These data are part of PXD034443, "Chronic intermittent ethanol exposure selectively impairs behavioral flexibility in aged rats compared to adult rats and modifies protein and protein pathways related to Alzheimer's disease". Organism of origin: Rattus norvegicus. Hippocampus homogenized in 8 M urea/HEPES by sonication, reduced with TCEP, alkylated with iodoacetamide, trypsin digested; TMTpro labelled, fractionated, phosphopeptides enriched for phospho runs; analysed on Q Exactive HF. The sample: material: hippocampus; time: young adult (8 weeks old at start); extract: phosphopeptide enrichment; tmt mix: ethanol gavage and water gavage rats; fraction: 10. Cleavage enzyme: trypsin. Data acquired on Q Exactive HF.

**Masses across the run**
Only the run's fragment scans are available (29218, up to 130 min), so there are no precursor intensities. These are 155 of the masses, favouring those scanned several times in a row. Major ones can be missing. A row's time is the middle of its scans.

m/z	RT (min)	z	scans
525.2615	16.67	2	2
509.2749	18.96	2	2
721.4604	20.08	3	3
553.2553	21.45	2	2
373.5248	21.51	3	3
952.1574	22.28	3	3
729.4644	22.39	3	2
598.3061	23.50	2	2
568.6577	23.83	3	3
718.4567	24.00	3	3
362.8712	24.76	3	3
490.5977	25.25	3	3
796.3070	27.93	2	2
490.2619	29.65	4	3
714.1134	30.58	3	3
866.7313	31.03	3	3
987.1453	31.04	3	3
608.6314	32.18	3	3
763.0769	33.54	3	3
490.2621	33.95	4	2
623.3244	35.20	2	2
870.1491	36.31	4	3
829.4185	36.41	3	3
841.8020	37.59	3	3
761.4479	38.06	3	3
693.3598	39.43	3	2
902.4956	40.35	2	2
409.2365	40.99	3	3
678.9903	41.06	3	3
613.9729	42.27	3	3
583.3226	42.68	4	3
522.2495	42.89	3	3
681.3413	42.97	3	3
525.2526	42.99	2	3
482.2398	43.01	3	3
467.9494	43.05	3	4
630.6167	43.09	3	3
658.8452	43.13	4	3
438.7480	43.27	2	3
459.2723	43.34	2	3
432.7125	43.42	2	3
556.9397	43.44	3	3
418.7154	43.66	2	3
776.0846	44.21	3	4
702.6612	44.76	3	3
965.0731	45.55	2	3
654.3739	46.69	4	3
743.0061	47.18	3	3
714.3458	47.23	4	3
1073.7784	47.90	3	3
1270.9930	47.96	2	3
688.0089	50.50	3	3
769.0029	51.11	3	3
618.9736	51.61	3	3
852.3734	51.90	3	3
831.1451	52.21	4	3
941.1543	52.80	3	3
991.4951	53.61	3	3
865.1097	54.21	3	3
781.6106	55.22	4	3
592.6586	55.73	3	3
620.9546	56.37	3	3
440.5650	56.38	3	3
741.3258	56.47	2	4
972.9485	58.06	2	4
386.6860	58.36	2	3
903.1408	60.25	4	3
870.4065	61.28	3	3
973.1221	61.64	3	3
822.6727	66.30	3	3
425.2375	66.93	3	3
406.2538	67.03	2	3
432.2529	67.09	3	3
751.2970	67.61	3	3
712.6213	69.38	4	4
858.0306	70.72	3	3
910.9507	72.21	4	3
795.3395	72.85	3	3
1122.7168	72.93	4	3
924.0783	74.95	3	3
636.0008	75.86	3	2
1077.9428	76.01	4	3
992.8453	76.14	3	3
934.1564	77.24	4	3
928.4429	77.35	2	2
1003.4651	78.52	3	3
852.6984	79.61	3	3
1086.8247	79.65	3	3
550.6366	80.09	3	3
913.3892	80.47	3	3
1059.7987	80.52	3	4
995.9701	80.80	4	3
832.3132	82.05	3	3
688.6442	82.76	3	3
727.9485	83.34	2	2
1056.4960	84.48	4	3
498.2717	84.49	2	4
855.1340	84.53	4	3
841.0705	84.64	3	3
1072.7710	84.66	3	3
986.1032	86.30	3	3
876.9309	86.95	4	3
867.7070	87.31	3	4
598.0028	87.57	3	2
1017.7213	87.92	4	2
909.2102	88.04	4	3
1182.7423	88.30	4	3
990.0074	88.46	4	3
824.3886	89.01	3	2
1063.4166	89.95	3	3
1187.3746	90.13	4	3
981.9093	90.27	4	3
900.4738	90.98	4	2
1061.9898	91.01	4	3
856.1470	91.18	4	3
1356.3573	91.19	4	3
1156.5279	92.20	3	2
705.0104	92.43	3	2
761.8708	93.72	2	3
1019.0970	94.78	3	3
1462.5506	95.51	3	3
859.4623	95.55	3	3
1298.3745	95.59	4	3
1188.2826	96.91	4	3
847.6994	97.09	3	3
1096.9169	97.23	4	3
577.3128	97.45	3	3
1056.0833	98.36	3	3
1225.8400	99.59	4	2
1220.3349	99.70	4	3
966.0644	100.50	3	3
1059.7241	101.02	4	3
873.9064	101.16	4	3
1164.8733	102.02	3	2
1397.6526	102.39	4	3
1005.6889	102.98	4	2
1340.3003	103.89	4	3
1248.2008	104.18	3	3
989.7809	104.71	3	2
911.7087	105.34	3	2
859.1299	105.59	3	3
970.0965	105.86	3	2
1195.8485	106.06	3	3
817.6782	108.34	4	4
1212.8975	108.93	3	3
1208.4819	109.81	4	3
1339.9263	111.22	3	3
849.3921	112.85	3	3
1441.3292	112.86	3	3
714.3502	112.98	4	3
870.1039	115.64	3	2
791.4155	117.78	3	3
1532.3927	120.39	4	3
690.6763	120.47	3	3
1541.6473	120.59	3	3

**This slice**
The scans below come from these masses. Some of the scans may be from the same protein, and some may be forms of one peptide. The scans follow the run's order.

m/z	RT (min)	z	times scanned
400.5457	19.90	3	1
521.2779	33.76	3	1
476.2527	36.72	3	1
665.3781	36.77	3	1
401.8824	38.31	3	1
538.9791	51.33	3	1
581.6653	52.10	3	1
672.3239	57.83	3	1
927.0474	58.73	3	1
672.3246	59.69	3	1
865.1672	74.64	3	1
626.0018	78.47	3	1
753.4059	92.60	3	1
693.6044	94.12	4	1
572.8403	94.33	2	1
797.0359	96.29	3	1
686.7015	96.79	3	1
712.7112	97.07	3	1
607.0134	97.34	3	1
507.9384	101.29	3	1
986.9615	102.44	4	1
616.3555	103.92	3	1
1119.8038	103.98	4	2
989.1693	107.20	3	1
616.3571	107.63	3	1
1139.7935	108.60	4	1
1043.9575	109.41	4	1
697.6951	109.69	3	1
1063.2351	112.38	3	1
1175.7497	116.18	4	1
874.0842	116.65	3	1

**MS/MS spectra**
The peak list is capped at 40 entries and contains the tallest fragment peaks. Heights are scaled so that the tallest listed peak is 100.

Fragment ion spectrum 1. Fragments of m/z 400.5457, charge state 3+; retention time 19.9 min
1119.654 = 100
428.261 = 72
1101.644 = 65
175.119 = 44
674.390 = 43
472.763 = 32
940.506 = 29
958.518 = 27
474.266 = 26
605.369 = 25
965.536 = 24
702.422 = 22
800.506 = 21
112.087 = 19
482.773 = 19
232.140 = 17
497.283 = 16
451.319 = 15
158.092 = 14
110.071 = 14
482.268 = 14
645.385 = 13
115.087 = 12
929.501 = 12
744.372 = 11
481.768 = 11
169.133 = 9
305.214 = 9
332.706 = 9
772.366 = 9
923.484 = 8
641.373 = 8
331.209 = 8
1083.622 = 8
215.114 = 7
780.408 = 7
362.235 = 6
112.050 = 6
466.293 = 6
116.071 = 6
Ions assigned:
175.12: y1
232.14: y2
331.21: y3
428.26: y4
362.24: b1
605.37: b3
772.37: b4
158.09: y1-NH3
215.11: y2-NH3
497.28: y5-H3PO4
674.39: b4-H3PO4
744.37: a4
112.09: imm. R-NH3
305.21: whole tag
Interpretation: (tmtpro)-GSRS(ph)PVGR, probability 0.98
Protein: Zinc finger and BTB domain-containing protein 38 (Zbtb38, Q5EXX3)

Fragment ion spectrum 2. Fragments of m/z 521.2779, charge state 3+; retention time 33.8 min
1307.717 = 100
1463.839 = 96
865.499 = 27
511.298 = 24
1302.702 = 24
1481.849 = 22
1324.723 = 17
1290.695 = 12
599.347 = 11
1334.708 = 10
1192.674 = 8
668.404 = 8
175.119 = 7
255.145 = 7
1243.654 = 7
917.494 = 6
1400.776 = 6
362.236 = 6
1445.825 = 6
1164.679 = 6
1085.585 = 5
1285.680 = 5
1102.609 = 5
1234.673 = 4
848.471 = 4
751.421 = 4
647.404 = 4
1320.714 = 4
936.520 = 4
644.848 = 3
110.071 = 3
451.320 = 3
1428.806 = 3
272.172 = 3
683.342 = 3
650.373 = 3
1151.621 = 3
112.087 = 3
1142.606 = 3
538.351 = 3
Ions assigned:
175.12: y1
272.17: y2
511.30: y5
865.50: y8
362.24: b1
255.15: y2-NH3
650.37: y6-NH3
751.42: y7-NH3
848.47: y8-NH3
1102.61: y11-H3PO4
599.35: b4-H3PO4
1192.67: b10-H3PO4
112.09: imm. R-NH3
Interpretation: (tmtpro)-GPAS(ph)PTRPAAPR, probability 0.90
Protein: a variant or close relative of Dynamin-1 (Dnm1, P21575)

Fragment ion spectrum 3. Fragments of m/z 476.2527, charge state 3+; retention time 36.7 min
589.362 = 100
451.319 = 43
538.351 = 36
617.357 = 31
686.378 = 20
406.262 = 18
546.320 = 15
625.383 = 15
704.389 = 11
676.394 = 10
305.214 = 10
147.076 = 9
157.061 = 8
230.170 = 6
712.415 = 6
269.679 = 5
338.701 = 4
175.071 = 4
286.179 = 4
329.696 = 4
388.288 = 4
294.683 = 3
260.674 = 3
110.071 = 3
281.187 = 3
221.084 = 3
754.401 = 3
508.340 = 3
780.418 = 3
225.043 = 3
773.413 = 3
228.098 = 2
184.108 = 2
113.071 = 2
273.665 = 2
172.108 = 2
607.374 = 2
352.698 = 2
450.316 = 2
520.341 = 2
Ions assigned:
451.32: y1
538.35: y2
269.68: y2++
625.38: y3
712.42: y4
406.26: b1
520.34: y2-H2O
260.67: y2-H2O++
607.37: y3-H2O
546.32: b3-H3PO4
617.36: b4-H3PO4
704.39: b5-H3PO4
147.08: internal-SS-CO
157.06: internal-SS-H2O
175.07: internal-SS
305.21: whole tag
Interpretation: (tmtpro)-TAS(ph)ASSSK(tmtpro), probability 0.95
Protein: Hyccin PI4KA lipid kinase complex subunit 2 (Hycc2, A0ABK0LQQ4)

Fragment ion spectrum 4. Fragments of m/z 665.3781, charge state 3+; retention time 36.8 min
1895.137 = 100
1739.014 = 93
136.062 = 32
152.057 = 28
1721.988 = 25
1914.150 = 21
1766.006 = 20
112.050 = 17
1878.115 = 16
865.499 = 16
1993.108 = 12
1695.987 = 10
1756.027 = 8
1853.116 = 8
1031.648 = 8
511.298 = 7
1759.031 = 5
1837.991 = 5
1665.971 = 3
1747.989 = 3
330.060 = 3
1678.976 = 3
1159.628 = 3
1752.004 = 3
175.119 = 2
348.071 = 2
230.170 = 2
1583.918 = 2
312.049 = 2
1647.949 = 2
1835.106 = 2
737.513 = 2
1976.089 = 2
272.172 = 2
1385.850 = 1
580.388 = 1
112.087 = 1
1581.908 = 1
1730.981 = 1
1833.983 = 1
Relative to scan 2, the neutral mass is about 432.30 Da heavier. Shared peaks include that scan's y1, y2, y5 and y8.
Ions assigned:
175.12: y1
272.17: y2
511.30: y5
865.50: y8
737.51: b1
1159.63: y12-H3PO4
1031.65: b5-H3PO4
1385.85: b8-H3PO4
112.09: imm. R-NH3
Interpretation: (tmtpro)-K(tmtpro)GPAS(ph)PTRPAAPR, probability 0.85
Protein: a variant or close relative of Dynamin-1 (Dnm1, P21575)

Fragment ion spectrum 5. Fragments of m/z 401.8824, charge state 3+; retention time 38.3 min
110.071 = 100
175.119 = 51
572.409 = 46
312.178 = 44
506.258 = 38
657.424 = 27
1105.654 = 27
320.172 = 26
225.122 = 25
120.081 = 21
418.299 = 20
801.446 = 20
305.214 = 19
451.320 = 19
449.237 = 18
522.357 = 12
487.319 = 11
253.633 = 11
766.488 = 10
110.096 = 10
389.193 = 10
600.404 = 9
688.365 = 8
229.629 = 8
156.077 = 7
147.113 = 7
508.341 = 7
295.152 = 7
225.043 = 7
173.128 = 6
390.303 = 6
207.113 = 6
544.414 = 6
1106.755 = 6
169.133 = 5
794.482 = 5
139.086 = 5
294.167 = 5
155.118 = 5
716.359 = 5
Ions assigned:
175.12: y1
312.18: y2
449.24: y3
225.12: y3++
506.26: y4
253.63: y4++
418.30: b1
294.17: y2-H2O
295.15: y2-NH3
688.37: y6-H3PO4
487.32: b2-H3PO4
600.40: b3-H3PO4
657.42: b4-H3PO4
794.48: b5-H3PO4
390.30: a1
110.07: imm. H
305.21: whole tag
Interpretation: (tmtpro)-LS(ph)LGHHR, probability 0.99
Protein: von Willebrand factor A domain containing 5B2 (Vwa5b2, D4A7U5)

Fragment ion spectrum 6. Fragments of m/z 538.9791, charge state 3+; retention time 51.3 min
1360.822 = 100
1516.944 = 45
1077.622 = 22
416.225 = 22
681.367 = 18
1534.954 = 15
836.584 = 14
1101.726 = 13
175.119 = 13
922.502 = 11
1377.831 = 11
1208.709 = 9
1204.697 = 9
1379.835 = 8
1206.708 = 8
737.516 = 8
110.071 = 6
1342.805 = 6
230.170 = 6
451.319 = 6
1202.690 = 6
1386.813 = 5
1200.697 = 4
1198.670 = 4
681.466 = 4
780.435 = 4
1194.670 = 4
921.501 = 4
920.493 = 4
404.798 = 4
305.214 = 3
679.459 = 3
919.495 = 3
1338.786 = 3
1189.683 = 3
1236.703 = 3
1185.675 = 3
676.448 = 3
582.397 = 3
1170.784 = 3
Ions assigned:
175.12: y1
416.23: y4
737.52: b1
836.58: b2
681.37: y7-H3PO4
780.44: y8-H3PO4
1101.73: b5-H3PO4
305.21: whole tag
Interpretation: (tmtpro)-K(tmtpro)VPVS(ph)PSGR, probability 0.99
Protein: Intraflagellar transport protein 140 homolog (Ift140, F1LY69)

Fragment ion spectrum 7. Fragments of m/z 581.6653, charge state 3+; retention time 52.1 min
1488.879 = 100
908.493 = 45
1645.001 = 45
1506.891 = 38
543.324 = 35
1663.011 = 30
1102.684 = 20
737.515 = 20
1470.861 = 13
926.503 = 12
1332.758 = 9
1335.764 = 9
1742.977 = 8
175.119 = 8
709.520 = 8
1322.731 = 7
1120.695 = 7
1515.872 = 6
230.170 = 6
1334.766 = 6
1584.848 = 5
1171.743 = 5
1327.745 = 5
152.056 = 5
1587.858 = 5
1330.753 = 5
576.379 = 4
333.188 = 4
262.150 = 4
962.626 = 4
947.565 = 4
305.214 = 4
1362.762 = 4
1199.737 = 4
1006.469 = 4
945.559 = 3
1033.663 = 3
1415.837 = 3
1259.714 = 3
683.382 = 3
Ions assigned:
175.12: y1
262.15: y2
333.19: y3
543.32: y5
1006.47: y10
737.52: b1
962.63: b4
1033.66: b5
683.38: y7-H3PO4
908.49: y10-H3PO4
1102.68: b6-H3PO4
1199.74: b7-H3PO4
709.52: a1
1742.98: parent
305.21: whole tag
Interpretation: (tmtpro)-K(tmtpro)PGAAS(ph)PLASR, probability 0.99
Protein: Protocadherin gamma-C3 (Pcdhgc3, I6LBX8)

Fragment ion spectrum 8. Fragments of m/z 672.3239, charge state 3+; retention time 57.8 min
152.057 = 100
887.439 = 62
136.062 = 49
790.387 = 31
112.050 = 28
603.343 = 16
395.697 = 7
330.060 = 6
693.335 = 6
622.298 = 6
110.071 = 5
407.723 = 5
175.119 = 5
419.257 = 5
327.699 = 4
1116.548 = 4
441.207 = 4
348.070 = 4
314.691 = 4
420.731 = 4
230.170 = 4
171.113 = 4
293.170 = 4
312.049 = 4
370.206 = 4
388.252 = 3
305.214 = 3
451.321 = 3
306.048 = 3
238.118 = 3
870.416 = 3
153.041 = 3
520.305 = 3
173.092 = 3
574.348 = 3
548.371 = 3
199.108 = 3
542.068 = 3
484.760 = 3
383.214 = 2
Ions assigned:
175.12: y1
622.30: y6
693.34: y7
790.39: y8
395.70: y8++
887.44: y9
1116.55: y12
419.26: b1
520.31: b2
870.42: y9-NH3
603.34: b3-H3PO4
305.21: whole tag
Interpretation: (tmtpro)-NTT(ph)PTGATPPAGMASTR, probability 0.90 or (tmtpro)-NTTPT(ph)GATPPAGMASTR, probability 0.05
These differ only in where the modification sits.
Protein: Microtubule-associated protein 4 (Map4, Q5M7W5)

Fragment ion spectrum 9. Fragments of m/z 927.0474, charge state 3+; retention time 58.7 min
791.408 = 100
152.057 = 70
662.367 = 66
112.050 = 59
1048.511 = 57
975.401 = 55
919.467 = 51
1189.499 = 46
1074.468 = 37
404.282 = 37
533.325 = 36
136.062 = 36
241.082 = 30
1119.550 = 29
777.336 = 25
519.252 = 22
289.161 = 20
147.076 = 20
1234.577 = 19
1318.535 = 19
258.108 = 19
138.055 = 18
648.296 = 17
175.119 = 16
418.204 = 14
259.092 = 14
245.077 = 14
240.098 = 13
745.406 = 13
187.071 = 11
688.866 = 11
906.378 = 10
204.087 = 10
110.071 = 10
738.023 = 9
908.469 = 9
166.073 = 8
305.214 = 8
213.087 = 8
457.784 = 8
Ions assigned:
175.12: y1
289.16: y2
418.20: y3
519.25: y4
648.30: y5
777.34: y6
906.38: y7
404.28: b1
533.33: b2
662.37: b3
791.41: b4
919.47: b5
1048.51: b6
1119.55: b7
1234.58: b8
975.40: y8-H3PO4
1074.47: y9-H3PO4
1189.50: y10-H3PO4
1318.54: y11-H3PO4
187.07: internal-AD
240.10: internal-EQ-H2O
241.08: internal-EE-H2O
245.08: internal-DE
258.11: internal-EQ
259.09: internal-EE
305.21: whole tag
Interpretation: (tmtpro)-VEEEQEADEEDVS(ph)EEETENR, probability 0.99
Protein: Thioredoxin-related transmembrane protein 1 (Tmx1, A0A8I6A1Z5)

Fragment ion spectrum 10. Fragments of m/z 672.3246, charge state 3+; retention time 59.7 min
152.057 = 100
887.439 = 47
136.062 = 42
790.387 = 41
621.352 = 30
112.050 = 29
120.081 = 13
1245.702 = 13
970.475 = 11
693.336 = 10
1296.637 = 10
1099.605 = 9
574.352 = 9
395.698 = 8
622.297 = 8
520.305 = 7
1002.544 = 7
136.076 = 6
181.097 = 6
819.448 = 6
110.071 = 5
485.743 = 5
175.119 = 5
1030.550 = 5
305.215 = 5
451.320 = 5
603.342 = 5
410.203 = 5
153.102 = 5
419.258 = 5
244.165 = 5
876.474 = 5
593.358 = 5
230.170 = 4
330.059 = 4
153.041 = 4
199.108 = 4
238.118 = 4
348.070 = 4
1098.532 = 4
The same precursor as scan 8, but 2 min later. A modification may sit on another residue here, which would move the fragments between the two sites. Recurring here: scan 8's b1, b2, y1, y6, y7, y8, y8++ and y9.
Ions assigned:
175.12: y1
622.30: y6
693.34: y7
790.39: y8
395.70: y8++
887.44: y9
419.26: b1
520.31: b2
621.35: b3
819.45: b5
876.47: b6
970.48: y10-H3PO4
485.74: y10-H3PO4++
1098.53: y12-H3PO4
1296.64: y14-H3PO4
603.34: b3-H2O
1030.55: b8-H3PO4
593.36: a3
181.10: internal-TP-H2O
199.11: internal-TP
305.22: whole tag
Interpretation: (tmtpro)-NTTPTGAT(ph)PPAGMASTR, probability 0.99
Protein: Microtubule-associated protein 4 (Map4, Q5M7W5)

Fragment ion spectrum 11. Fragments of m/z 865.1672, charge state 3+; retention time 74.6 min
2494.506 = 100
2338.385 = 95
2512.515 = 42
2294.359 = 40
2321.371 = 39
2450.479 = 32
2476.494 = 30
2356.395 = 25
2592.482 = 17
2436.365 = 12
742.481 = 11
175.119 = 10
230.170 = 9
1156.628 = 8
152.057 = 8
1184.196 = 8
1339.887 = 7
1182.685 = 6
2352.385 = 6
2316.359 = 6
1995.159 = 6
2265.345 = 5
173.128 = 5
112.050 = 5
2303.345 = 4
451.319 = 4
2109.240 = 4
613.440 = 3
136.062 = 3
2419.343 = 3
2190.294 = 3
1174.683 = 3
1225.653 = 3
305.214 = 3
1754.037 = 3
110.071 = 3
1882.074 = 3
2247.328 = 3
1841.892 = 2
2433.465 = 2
Ions assigned:
175.12: y1
613.44: y5
742.48: y6
1156.63: y10
1225.65: y11-H3PO4
1339.89: b4-H3PO4
1754.04: b8-H3PO4
2109.24: b11-H3PO4
305.21: whole tag
Interpretation: (tmtpro)-K(tmtpro)K(tmtpro)TS(ph)GNQDEILVIR, probability 0.85
Protein: Dynamin-1 (Dnm1, P21575)

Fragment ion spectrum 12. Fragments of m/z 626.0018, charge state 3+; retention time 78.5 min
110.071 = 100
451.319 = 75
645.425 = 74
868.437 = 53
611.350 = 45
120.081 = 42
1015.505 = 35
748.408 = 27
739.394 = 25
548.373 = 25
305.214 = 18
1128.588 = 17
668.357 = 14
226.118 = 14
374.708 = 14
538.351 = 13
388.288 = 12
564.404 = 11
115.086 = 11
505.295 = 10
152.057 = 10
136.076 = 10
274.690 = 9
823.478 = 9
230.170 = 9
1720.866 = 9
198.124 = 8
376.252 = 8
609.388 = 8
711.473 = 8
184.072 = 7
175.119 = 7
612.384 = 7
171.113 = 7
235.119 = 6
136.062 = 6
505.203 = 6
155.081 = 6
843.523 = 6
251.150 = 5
Ions assigned:
451.32: y1
611.35: y2
748.41: y3
374.71: y3++
376.25: b1
505.30: b2
668.36: b3
739.39: b4
868.44: b5
1015.51: b6
1128.59: b7
251.15: internal-LH
110.07: imm. H
120.08: imm. F
136.08: imm. Y
305.21: whole tag
Interpretation: (tmtpro)-AEYAEFLHC(cam)K(tmtpro), probability 0.99
Protein: a variant or close relative of Dynamin-1 (Dnm1, P21575)

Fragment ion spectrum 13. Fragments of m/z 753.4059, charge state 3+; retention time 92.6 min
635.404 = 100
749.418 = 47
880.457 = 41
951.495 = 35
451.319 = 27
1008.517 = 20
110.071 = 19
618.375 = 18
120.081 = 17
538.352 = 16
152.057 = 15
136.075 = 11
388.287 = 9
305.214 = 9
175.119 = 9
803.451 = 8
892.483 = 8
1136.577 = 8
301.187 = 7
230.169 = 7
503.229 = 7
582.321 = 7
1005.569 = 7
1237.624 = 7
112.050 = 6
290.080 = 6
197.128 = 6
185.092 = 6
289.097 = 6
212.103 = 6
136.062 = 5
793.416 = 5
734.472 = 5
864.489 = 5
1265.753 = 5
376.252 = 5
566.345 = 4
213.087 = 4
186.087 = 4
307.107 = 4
Ions assigned:
451.32: y1
538.35: y2
635.40: y3
734.47: y4
376.25: b1
618.38: b3
749.42: b4
880.46: b5
951.50: b6
1008.52: b7
1136.58: b8
1237.62: b9
185.09: internal-PS
186.09: internal-GQ
197.13: internal-VP
305.21: whole tag
Interpretation: (tmtpro)-ALEMMAGQTTDAVPSK(tmtpro), probability 0.99
Protein: Microtubule-associated protein 4 (Map4, Q5M7W5)

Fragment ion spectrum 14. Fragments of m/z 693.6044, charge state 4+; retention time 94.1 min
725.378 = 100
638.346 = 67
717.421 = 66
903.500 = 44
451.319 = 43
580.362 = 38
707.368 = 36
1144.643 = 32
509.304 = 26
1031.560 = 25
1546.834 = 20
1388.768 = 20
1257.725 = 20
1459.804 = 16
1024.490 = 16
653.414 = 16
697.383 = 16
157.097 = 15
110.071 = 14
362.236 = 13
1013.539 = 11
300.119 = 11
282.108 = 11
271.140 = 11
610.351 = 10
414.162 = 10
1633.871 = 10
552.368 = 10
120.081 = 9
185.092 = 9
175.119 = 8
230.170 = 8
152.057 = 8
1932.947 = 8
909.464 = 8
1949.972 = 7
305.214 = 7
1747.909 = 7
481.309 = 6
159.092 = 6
Ions assigned:
451.32: y1
580.36: y2
717.42: y3
903.50: y4
1031.56: y5
1144.64: y6
1257.73: y7
1388.77: y8
1459.80: y9
1546.83: y10
1633.87: y11
1747.91: y12
1949.97: y14
362.24: b1
509.30: b2
638.35: b3
725.38: b4
909.46: b6
1024.49: b7
1013.54: y5-H2O
1932.95: y14-NH3
707.37: b4-H2O
481.31: a2
610.35: a3
697.38: a4
157.10: internal-SP-CO
185.09: internal-SP
282.11: internal-PSD-H2O
300.12: internal-PSD
414.16: internal-PSDN
110.07: imm. H
120.08: imm. F
159.09: imm. W
305.21: whole tag
Interpretation: (tmtpro)-GFESPSDNSSAMLLQWHEK(tmtpro), probability 0.99
Protein: Actin-related protein 2/3 complex subunit 5 (Arpc5, Q4KLF8)

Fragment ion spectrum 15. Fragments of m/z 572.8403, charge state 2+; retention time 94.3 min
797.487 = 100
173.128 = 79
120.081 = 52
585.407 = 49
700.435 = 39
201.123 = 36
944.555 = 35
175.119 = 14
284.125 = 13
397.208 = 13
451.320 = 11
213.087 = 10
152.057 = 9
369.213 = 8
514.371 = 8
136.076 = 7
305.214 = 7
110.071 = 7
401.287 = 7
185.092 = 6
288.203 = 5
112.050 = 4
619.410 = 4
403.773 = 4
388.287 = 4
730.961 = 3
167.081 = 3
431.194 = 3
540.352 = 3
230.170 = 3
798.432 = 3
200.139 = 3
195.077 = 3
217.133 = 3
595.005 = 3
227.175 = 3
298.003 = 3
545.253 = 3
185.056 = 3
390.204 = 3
Ions assigned: nothing assigned
Interpretation: no reliable match

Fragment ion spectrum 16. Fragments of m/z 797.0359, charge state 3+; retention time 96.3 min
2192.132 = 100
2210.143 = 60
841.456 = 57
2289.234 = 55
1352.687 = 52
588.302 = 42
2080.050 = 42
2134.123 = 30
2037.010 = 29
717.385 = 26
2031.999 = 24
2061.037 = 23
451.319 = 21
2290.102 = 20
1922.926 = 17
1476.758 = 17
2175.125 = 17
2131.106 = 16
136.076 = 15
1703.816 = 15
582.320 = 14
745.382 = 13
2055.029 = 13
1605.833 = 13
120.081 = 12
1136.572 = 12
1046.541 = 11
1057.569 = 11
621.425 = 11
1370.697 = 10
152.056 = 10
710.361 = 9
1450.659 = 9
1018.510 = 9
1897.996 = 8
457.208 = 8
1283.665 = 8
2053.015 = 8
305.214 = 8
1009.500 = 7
Ions assigned:
588.30: y5
841.46: y7
1136.57: y10-H3PO4
1476.76: y13-H3PO4
717.39: b5-H3PO4
1057.57: b8-H3PO4
1283.67: b10-H3PO4
1450.66: b11-H3PO4
1703.82: b13-H3PO4
457.21: internal-PPFD
710.36: internal-PRPPFD
120.08: imm. F
305.21: whole tag
Interpretation: (tmtpro)-SGQAS(ph)PSRPES(ph)PRPPFDL, probability 0.60 or (tmtpro)-S(ph)GQASPSRPES(ph)PRPPFDL, probability 0.25
These differ only in where the modification sits.
Protein: Dynamin-1 (Dnm1, P21575)

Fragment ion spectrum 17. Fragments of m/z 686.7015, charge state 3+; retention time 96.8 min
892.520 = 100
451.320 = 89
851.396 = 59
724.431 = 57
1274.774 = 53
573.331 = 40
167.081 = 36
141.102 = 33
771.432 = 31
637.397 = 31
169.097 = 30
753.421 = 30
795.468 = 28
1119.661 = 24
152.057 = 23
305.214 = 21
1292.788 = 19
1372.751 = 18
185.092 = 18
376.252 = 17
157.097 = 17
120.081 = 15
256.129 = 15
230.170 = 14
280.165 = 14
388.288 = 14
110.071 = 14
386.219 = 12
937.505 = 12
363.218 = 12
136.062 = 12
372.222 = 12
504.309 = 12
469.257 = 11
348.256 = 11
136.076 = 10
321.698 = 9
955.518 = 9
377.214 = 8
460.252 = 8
Ions assigned:
451.32: y1
637.40: y2
724.43: y3
795.47: y4
892.52: y5
376.25: b1
504.31: b2
573.33: b3-H3PO4
771.43: b5-H3PO4
851.40: b5-H2O
955.52: b7-H3PO4
348.26: a1
141.10: internal-PA-CO
157.10: internal-PS-CO
167.08: internal-PS-H2O
169.10: internal-PA
185.09: internal-PS
256.13: internal-PAS
305.21: whole tag
Interpretation: (tmtpro)-AQS(ph)PTPSLPASWK(tmtpro), probability 0.99
Protein: Synaptopodin-2 (Synpo2, D4A702)

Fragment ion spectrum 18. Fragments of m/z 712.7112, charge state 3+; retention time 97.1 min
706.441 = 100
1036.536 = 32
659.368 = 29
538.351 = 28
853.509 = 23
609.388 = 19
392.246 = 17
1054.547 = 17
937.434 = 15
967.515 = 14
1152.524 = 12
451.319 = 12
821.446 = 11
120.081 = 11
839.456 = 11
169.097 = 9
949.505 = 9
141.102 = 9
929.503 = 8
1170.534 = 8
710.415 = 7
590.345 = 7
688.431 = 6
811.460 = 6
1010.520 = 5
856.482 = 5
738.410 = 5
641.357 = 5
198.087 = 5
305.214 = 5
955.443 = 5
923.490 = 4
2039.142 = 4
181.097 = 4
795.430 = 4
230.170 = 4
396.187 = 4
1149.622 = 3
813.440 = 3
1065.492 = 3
Ions assigned:
451.32: y1
538.35: y2
609.39: y3
706.44: y4
853.51: y5
392.25: b1
590.35: b3
955.44: b6
1170.53: b8
688.43: y4-H2O
659.37: b4-H3PO4
937.43: b6-H2O
1065.49: b7-H2O
1152.52: b8-H2O
141.10: internal-PA-CO
169.10: internal-PA
120.08: imm. F
305.21: whole tag
Interpretation: (tmtpro)-SPTS(ph)PTQSLFPASK(tmtpro), probability 0.98
Protein: Transcription factor SOX-6 (Sox6, A0A0G2JTZ2)

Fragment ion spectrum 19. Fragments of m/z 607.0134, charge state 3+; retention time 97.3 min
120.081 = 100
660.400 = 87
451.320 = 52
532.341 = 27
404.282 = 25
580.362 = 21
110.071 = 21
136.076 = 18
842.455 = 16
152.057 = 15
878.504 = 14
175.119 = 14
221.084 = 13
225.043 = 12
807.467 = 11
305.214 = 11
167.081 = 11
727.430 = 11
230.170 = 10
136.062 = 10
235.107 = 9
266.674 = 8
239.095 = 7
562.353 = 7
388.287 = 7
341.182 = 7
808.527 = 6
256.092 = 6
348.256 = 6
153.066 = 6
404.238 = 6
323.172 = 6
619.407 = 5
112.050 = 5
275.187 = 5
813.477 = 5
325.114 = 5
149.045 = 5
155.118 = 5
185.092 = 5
Ions assigned:
451.32: y1
580.36: y2
727.43: y3
842.46: y4
404.28: b1
532.34: b2
660.40: b3
807.47: b4
878.50: b5
562.35: y2-H2O
120.08: imm. F
305.21: whole tag
Interpretation: (tmtpro)-VQQFAVDFEK(tmtpro), probability 0.99
Protein: Dynamin-1 (Dnm1, P21575) (or a close relative)

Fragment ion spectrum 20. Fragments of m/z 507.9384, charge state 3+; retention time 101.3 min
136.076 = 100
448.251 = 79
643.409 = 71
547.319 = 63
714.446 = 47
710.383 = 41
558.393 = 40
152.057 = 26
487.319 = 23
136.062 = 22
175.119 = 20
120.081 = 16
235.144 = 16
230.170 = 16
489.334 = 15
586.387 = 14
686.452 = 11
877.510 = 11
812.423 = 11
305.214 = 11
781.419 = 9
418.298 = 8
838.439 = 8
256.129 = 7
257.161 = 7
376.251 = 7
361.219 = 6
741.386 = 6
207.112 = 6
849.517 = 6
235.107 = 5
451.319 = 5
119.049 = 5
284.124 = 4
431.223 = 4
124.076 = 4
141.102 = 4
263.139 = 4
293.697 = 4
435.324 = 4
Ions assigned:
175.12: y1
361.22: y3
448.25: y4
547.32: y5
710.38: y6
781.42: y7
838.44: y8
418.30: b1
741.39: b4
812.42: b5
257.16: y2-NH3
431.22: y4-NH3
487.32: b2-H3PO4
586.39: b3-H3PO4
643.41: b4-H3PO4
714.45: b5-H3PO4
877.51: b6-H3PO4
207.11: internal-AY-CO
235.11: internal-AY
235.14: internal-YV-CO
263.14: internal-YV
136.08: imm. Y
305.21: whole tag
Interpretation: (tmtpro)-LS(ph)VGAYVSSVR, probability 0.99
Protein: SEC23-interacting protein (Sec23ip, A6IA18)

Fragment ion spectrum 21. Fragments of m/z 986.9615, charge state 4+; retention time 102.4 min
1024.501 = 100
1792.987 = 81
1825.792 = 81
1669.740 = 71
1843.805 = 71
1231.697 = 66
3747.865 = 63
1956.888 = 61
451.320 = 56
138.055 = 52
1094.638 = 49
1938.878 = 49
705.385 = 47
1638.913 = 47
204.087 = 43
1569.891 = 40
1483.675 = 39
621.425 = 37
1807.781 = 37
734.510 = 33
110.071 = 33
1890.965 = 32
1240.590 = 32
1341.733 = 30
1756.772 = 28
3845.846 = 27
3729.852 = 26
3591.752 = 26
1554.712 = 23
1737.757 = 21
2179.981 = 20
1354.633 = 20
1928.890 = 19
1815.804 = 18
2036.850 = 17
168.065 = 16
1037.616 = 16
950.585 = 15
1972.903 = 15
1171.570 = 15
Ions assigned:
451.32: y1
621.43: y3
734.51: y4
950.59: y6
1037.62: y7
1094.64: y8
1231.70: y9
1569.89: y12
1890.97: y15
705.39: b3
1024.50: b6
1171.57: b7
1341.73: y10-H2O
1638.91: y13-H3PO4
1792.99: y15-H3PO4
1240.59: b8-H3PO4
1354.63: b9-H3PO4
1483.68: b10-H3PO4
1554.71: b11-H3PO4
1669.74: b12-H3PO4
1756.77: b13-H3PO4
1843.81: b14-H3PO4
1956.89: b15-H3PO4
2036.85: b15-H2O
1972.90: parent++
110.07: imm. H
Interpretation: (tmtpro)-REDGFDFS(ph)NEADSSIPGS(ph)PIQHGSTDLGIK(tmtpro), probability 0.98
Protein: Hyccin PI4KA lipid kinase complex subunit 2 (Hycc2, A0ABK0LQQ4)

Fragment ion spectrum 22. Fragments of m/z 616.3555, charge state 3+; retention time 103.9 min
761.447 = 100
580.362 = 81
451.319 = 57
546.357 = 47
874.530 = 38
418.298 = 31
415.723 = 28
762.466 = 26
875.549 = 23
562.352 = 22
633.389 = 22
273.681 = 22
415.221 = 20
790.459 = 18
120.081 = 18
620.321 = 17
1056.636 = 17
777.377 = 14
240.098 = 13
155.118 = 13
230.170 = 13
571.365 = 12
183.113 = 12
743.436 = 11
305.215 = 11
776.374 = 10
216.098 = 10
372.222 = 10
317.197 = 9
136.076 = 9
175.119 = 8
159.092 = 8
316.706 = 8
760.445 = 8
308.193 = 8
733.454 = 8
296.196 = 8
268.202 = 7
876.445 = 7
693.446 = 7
Ions assigned:
451.32: y1
580.36: y2
693.45: y3
418.30: b1
546.36: b2
633.39: b3
761.45: b4
874.53: b5
562.35: y2-H2O
762.47: y4-H3PO4
875.55: y5-H3PO4
743.44: b4-H2O
1056.64: b7-H3PO4
733.45: a4
216.10: internal-QS
305.22: whole tag
Interpretation: (tmtpro)-LQSQLLS(ph)IEK(tmtpro), probability 0.75 or (tmtpro)-LQSQLLS(ph)LEK(tmtpro), probability 0.20
I/L variants: identical fragment masses.
Protein: Dynamin-1 (Dnm1, P21575) (or a close relative)

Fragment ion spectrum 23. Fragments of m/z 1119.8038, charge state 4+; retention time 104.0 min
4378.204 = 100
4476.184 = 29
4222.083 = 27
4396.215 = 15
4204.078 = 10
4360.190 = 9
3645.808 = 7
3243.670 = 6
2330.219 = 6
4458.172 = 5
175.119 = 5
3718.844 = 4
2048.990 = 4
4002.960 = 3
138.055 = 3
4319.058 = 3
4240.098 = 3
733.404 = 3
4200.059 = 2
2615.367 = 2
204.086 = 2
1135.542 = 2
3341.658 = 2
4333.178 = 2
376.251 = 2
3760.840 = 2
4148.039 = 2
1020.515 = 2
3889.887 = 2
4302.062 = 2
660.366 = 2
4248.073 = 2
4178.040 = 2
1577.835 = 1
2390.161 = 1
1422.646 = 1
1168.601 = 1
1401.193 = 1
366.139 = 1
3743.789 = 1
Ions assigned:
175.12: y1
660.37: y6
3341.66: y31
3743.79: y35
376.25: b1
733.40: b4
1020.52: b7
1135.54: b8
1422.65: b11
2048.99: b16
2390.16: b19
1401.19: b24++
4302.06: b38
1168.60: y11-H3PO4
1577.84: y15-H3PO4
2330.22: y23-H3PO4
2615.37: y25-H3PO4
3243.67: y31-H3PO4
3645.81: y35-H3PO4
3760.84: y36-H3PO4
3889.89: y37-H3PO4
4002.96: y38-H3PO4
3718.84: b33-H3PO4
4204.08: b38-H3PO4
4476.18: parent
Interpretation: (tmtpro)-ALEDTADDTGELVEERPPFPAATAPLAQPERGS(ph)LGSLDR, probability 0.85
Protein: Splicing regulator ARVCF (Arvcf, B4F7F3)

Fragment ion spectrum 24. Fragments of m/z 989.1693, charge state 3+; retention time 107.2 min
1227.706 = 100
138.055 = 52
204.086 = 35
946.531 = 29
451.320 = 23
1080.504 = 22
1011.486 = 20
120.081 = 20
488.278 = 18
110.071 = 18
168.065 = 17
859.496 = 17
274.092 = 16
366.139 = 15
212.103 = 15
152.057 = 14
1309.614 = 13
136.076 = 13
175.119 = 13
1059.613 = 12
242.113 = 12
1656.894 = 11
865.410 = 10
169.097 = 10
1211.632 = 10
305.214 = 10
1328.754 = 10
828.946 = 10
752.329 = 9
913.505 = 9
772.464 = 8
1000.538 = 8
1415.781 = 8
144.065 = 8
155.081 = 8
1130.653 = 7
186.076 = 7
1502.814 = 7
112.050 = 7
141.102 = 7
Ions assigned:
175.12: y1
772.46: y8
859.50: y9
946.53: y10
1059.61: y11
1130.65: y12
1227.71: y13
1328.75: y14
1415.78: y15
1502.81: y16
1656.89: y18
828.95: y18++
1011.49: b6
1309.61: b9
488.28: b2-H3PO4
752.33: b4-H2O
865.41: b5-H2O
913.51: b6-H3PO4
1000.54: b7-H3PO4
1080.50: b7-H2O
1211.63: b9-H3PO4
141.10: internal-PA-CO
155.08: internal-PG
169.10: internal-PA
212.10: internal-PN
242.11: internal-PGS
305.21: whole tag
Interpretation: (tmtpro)-NS(ph)PSLQSPNPGSSTPALSSGGILGLSR, probability 0.99
Protein: Rho guanine nucleotide exchange factor 40 (Arhgef40, A0A8I5ZUE2)

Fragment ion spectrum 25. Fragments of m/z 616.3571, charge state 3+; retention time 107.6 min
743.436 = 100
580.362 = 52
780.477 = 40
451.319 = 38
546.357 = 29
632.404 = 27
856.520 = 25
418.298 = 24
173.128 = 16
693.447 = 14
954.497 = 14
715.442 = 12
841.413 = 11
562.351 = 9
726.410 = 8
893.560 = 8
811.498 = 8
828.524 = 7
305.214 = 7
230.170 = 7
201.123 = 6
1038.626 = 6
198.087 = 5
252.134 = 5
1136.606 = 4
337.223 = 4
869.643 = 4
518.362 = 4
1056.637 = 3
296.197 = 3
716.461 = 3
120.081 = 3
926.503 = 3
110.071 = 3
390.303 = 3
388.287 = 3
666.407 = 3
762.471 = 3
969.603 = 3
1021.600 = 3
Ions assigned:
451.32: y1
580.36: y2
693.45: y3
780.48: y4
893.56: y5
418.30: b1
546.36: b2
841.41: b4
954.50: b5
562.35: y2-H2O
762.47: y4-H2O
743.44: b4-H3PO4
856.52: b5-H3PO4
969.60: b6-H3PO4
1056.64: b7-H3PO4
1136.61: b7-H2O
390.30: a1
518.36: a2
926.50: a5
173.13: internal-LS-CO
201.12: internal-LS
305.21: whole tag
Interpretation: (tmtpro)-LQS(ph)QLLSIEK(tmtpro), probability 0.75 or (tmtpro)-LQS(ph)QLLSLEK(tmtpro), probability 0.20
I/L variants: identical fragment masses.
Protein: Dynamin-1 (Dnm1, P21575) (or a close relative)

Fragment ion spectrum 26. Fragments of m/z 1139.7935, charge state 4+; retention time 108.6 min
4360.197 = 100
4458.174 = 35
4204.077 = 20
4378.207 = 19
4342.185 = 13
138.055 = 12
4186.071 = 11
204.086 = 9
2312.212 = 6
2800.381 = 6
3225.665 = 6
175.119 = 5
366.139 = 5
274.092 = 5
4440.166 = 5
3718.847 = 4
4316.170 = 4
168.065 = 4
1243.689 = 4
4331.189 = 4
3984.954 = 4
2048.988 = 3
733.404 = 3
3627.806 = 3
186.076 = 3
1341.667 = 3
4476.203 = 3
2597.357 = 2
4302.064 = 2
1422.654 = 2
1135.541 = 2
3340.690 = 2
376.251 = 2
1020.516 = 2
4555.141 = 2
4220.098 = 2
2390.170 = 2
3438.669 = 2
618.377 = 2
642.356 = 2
Compared with scan 23, this peptide measures about 79.96 Da heavier. Shared peaks include scan 23's b1, b4, b7, b8, b11, b16, b19 and y1.
Ions assigned:
175.12: y1
376.25: b1
618.38: b3
733.40: b4
1020.52: b7
1135.54: b8
1422.65: b11
2048.99: b16
2390.17: b19
642.36: y6-H3PO4
3438.67: y32-H3PO4
3718.85: b33-H3PO4
Interpretation: (tmtpro)-ALEDTADDTGELVEERPPFPAATAPLAQPERGS(ph)LGS(ph)LDR, probability 0.65 or (tmtpro)-ALEDTADDTGELVEERPPFPAAT(ph)APLAQPERGSLGS(ph)LDR, probability 0.20
These differ only in where the modification sits.
Protein: Splicing regulator ARVCF (Arvcf, B4F7F3)

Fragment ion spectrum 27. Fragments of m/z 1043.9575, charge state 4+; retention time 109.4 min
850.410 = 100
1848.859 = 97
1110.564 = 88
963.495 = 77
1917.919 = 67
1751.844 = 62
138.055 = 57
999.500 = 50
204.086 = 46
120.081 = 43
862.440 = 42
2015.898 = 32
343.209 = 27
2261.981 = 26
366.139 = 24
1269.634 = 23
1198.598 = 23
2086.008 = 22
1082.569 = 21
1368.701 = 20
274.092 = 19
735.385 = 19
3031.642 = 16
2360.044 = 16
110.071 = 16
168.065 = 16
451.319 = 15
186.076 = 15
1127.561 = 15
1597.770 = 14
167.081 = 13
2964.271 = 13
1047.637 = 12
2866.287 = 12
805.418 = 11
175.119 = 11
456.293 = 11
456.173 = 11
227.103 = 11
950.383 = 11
Ions assigned:
175.12: y1
343.21: y3
456.29: y4
805.42: y7
862.44: y8
999.50: y9
1127.56: y10
1198.60: y11
1269.63: y12
1368.70: y13
1597.77: y16
1751.84: y18
2015.90: y20
735.39: b4
850.41: b5
963.50: b6
1110.56: b7
1917.92: y20-H3PO4
2086.01: y22-H3PO4
1082.57: a7
456.17: internal-PNED
110.07: imm. H
120.08: imm. F
Interpretation: (tmtpro)-DSLDDLFPNEDEQS(ph)PAPS(ph)PGGGDVAAQHGGYEIPAR, probability 0.99
Protein: Kinesin light chain (Klc2, A0A8I5Y868)

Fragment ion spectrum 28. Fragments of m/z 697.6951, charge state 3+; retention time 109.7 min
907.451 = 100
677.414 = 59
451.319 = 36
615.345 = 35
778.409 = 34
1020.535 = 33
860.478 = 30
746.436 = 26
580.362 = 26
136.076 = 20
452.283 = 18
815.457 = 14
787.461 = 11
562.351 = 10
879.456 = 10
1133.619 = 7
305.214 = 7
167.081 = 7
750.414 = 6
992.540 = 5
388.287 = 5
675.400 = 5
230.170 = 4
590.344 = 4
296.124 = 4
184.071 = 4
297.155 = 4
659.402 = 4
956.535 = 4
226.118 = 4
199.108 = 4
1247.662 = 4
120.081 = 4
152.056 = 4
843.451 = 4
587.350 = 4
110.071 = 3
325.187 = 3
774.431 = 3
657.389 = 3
Ions assigned:
451.32: y1
580.36: y2
677.41: y3
452.28: b1
615.35: b2
778.41: b3
907.45: b4
1020.54: b5
1133.62: b6
1247.66: b7
562.35: y2-H2O
659.40: y3-H2O
746.44: y4-H3PO4
860.48: y5-H3PO4
587.35: a2
750.41: a3
879.46: a4
992.54: a5
120.08: imm. F
136.08: imm. Y
305.21: whole tag
Interpretation: (tmtpro)-FYYEILNS(ph)PEK(tmtpro), probability 0.99
Protein: 14-3-3 protein zeta/delta (Ywhaz, P63102) (or a close relative)

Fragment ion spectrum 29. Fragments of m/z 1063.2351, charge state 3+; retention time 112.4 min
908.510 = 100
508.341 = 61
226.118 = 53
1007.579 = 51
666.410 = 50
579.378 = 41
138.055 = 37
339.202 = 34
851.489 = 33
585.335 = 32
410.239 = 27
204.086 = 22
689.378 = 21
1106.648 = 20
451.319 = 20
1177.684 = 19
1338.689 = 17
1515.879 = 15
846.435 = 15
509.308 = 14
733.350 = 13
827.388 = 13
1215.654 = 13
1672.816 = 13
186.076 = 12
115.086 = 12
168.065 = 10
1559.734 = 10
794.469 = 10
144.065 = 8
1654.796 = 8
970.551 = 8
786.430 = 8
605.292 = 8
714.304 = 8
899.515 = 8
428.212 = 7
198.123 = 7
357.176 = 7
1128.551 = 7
Ions assigned:
451.32: y1
508.34: y2
579.38: y3
666.41: y4
794.47: y5
851.49: y6
908.51: y7
1007.58: y8
1106.65: y9
1177.68: y10
1515.88: y13
357.18: b3
428.21: b4
733.35: b7
846.44: b8
1559.73: b15
1672.82: b16
1654.80: b16-H2O
198.12: internal-PQ-CO
226.12: internal-PQ
339.20: internal-LPQ
410.24: internal-PQIA
509.31: internal-PQIAV
Interpretation: LQDAFSAIGQNADLDLPQIAVVGGQSAGK(tmtpro), probability 0.99
Protein: Dynamin-1 (Dnm1, P21575)

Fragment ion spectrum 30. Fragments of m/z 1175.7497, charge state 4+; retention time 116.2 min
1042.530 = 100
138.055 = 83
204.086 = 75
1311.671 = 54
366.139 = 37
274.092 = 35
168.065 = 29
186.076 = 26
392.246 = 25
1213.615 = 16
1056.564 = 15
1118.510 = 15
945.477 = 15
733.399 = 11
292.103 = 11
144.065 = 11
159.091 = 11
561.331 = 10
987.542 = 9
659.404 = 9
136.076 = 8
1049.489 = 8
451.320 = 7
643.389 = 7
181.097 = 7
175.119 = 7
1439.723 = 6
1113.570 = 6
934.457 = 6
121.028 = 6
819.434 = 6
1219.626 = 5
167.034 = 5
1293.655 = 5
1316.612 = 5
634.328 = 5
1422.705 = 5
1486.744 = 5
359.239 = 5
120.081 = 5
Ions assigned:
175.12: y1
634.33: y6
733.40: y7
945.48: y9
1042.53: y10
1113.57: y11
1311.67: y13
1439.72: y14
392.25: b1
659.40: b4
819.43: b5
934.46: b6
1049.49: b7
1293.66: y13-H2O
1422.71: y14-NH3
1118.51: b8-H3PO4
1316.61: b10-H3PO4
120.08: imm. F
159.09: imm. W
Interpretation: (tmtpro)-SPGLC(cam)DDS(ph)PTSC(cam)FGAGS(ph)PEEETLSWEQPTAPPDVFSGPAR, probability 0.50 or (tmtpro)-SPGLC(cam)DDS(ph)PTSC(cam)FGAGSPEEETLS(ph)WEQPTAPPDVFSGPAR, probability 0.15 or (tmtpro)-SPGLC(cam)DDS(ph)PTS(ph)C(cam)FGAGSPEEETLSWEQPTAPPDVFSGPAR, probability 0.10 or (tmtpro)-SPGLC(cam)DDS(ph)PTSC(cam)FGAGSPEEET(ph)LSWEQPTAPPDVFSGPAR, probability 0.05
These differ only in where the modification sits.
Protein: von Willebrand factor A domain containing 5B2 (Vwa5b2, D4A7U5)

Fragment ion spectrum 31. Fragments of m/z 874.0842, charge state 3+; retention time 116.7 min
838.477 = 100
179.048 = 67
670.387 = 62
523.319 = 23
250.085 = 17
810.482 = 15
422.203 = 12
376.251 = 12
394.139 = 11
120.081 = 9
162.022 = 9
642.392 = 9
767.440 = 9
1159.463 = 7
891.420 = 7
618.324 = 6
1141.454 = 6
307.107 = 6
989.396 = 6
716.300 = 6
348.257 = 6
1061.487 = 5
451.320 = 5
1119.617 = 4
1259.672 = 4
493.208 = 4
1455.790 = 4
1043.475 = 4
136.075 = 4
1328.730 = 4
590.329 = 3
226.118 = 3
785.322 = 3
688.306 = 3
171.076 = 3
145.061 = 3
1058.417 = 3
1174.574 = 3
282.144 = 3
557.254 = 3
Ions assigned:
179.05: y1
250.09: y2
307.11: y3
394.14: y4
493.21: y5
376.25: b1
523.32: b2
670.39: b3
767.44: b4
838.48: b5
1119.62: b8
1259.67: b10-H3PO4
1455.79: b12-H3PO4
348.26: a1
642.39: a3
810.48: a5
145.06: internal-SG
282.14: internal-PPS
557.25: internal-PVSGES
120.08: imm. F
Interpretation: (tmtpro)-AFFPAPPSAS(ph)PVSGESTIVSGAC(cam), probability 0.80 or (tmtpro)-AFFPAPPSASPVS(ph)GESTIVSGAC(cam), probability 0.05 or (tmtpro)-AFFPAPPSASPVSGES(ph)TIVSGAC(cam), probability 0.05
These differ only in where the modification sits.
Protein: a variant or close relative of Phospholipid phosphatase-related protein type 2 (Plppr2, Q6W5G4)

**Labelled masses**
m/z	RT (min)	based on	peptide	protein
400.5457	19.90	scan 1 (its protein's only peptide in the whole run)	(tmtpro)-GSRS(ph)PVGR	Zbtb38 (rests on one peptide)
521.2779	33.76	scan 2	(tmtpro)-GPAS(ph)PTRPAAPR	a variant or close relative of Dnm1
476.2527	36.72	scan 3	(tmtpro)-TAS(ph)ASSSK(tmtpro)	Hycc2
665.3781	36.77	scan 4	(tmtpro)-K(tmtpro)GPAS(ph)PTRPAAPR	a variant or close relative of Dnm1
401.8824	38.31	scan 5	(tmtpro)-LS(ph)LGHHR	Vwa5b2
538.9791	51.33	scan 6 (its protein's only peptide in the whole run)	(tmtpro)-K(tmtpro)VPVS(ph)PSGR	Ift140 (rests on one peptide)
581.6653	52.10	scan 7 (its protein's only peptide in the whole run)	(tmtpro)-K(tmtpro)PGAAS(ph)PLASR	Pcdhgc3 (rests on one peptide)
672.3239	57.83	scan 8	(tmtpro)-NTT(ph)PTGATPPAGMASTR (site uncertain)	Map4
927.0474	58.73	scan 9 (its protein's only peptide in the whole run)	(tmtpro)-VEEEQEADEEDVS(ph)EEETENR	Tmx1 (rests on one peptide)
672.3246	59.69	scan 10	(tmtpro)-NTTPTGAT(ph)PPAGMASTR	Map4
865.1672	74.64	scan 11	(tmtpro)-K(tmtpro)K(tmtpro)TS(ph)GNQDEILVIR	Dnm1
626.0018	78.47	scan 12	(tmtpro)-AEYAEFLHC(cam)K(tmtpro)	a variant or close relative of Dnm1
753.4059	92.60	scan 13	(tmtpro)-ALEMMAGQTTDAVPSK(tmtpro)	Map4
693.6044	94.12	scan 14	(tmtpro)-GFESPSDNSSAMLLQWHEK(tmtpro)	Arpc5
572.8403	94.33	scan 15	unlabelled	-
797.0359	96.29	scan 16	(tmtpro)-SGQAS(ph)PSRPES(ph)PRPPFDL (site uncertain)	Dnm1
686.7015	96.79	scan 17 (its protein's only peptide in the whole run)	(tmtpro)-AQS(ph)PTPSLPASWK(tmtpro)	Synpo2 (rests on one peptide)
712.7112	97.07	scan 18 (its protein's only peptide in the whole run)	(tmtpro)-SPTS(ph)PTQSLFPASK(tmtpro)	Sox6 (rests on one peptide)
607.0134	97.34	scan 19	(tmtpro)-VQQFAVDFEK(tmtpro)	Dnm1 (or a close relative)
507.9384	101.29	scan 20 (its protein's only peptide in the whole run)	(tmtpro)-LS(ph)VGAYVSSVR	Sec23ip (rests on one peptide)
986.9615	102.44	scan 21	(tmtpro)-REDGFDFS(ph)NEADSSIPGS(ph)PIQHGSTDLGIK(tmtpro)	Hycc2
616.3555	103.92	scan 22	(tmtpro)-LQSQLLS(ph)IEK(tmtpro) (I or L uncertain)	Dnm1 (or a close relative)
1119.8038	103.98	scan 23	(tmtpro)-ALEDTADDTGELVEERPPFPAATAPLAQPERGS(ph)LGSLDR	Arvcf
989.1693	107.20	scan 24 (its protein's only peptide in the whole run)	(tmtpro)-NS(ph)PSLQSPNPGSSTPALSSGGILGLSR	Arhgef40 (rests on one peptide)
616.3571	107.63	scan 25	(tmtpro)-LQS(ph)QLLSIEK(tmtpro) (I or L uncertain)	Dnm1 (or a close relative)
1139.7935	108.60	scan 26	(tmtpro)-ALEDTADDTGELVEERPPFPAATAPLAQPERGS(ph)LGS(ph)LDR (site uncertain)	Arvcf
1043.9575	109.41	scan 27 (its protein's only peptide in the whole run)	(tmtpro)-DSLDDLFPNEDEQS(ph)PAPS(ph)PGGGDVAAQHGGYEIPAR	Klc2 (rests on one peptide)
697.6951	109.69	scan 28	(tmtpro)-FYYEILNS(ph)PEK(tmtpro)	Ywhaz (or a close relative)
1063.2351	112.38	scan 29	LQDAFSAIGQNADLDLPQIAVVGGQSAGK(tmtpro)	Dnm1
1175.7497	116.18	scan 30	(tmtpro)-SPGLC(cam)DDS(ph)PTSC(cam)FGAGS(ph)PEEETLSWEQPTAPPDVFSGPAR (site uncertain)	Vwa5b2
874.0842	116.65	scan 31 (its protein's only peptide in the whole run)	(tmtpro)-AFFPAPPSAS(ph)PVSGESTIVSGAC(cam) (site uncertain)	a variant or close relative of Plppr2 (rests on one peptide)

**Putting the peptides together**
- Scans 2, 4, 11, 12, 16, 19, 22, 25 and 29: 8 peptides of Dynamin-1 (Dnm1, P21575) or of its close relatives.
- Scans 3 and 21: 2 peptides of Hyccin PI4KA lipid kinase complex subunit 2 (Hycc2, A0ABK0LQQ4). These scans cover residues 329-358 and 534-541 of its 616 residues.
- Scans 5 and 30: 2 peptides of von Willebrand factor A domain containing 5B2 (Vwa5b2, D4A7U5). These scans cover residues 170-209 and 1035-1041 of its 1248 residues.
- Scans 8, 10 and 13: 2 peptides of Microtubule-associated protein 4 (Map4, Q5M7W5). These scans cover residues 240-255 and 846-862 of its 1057 residues.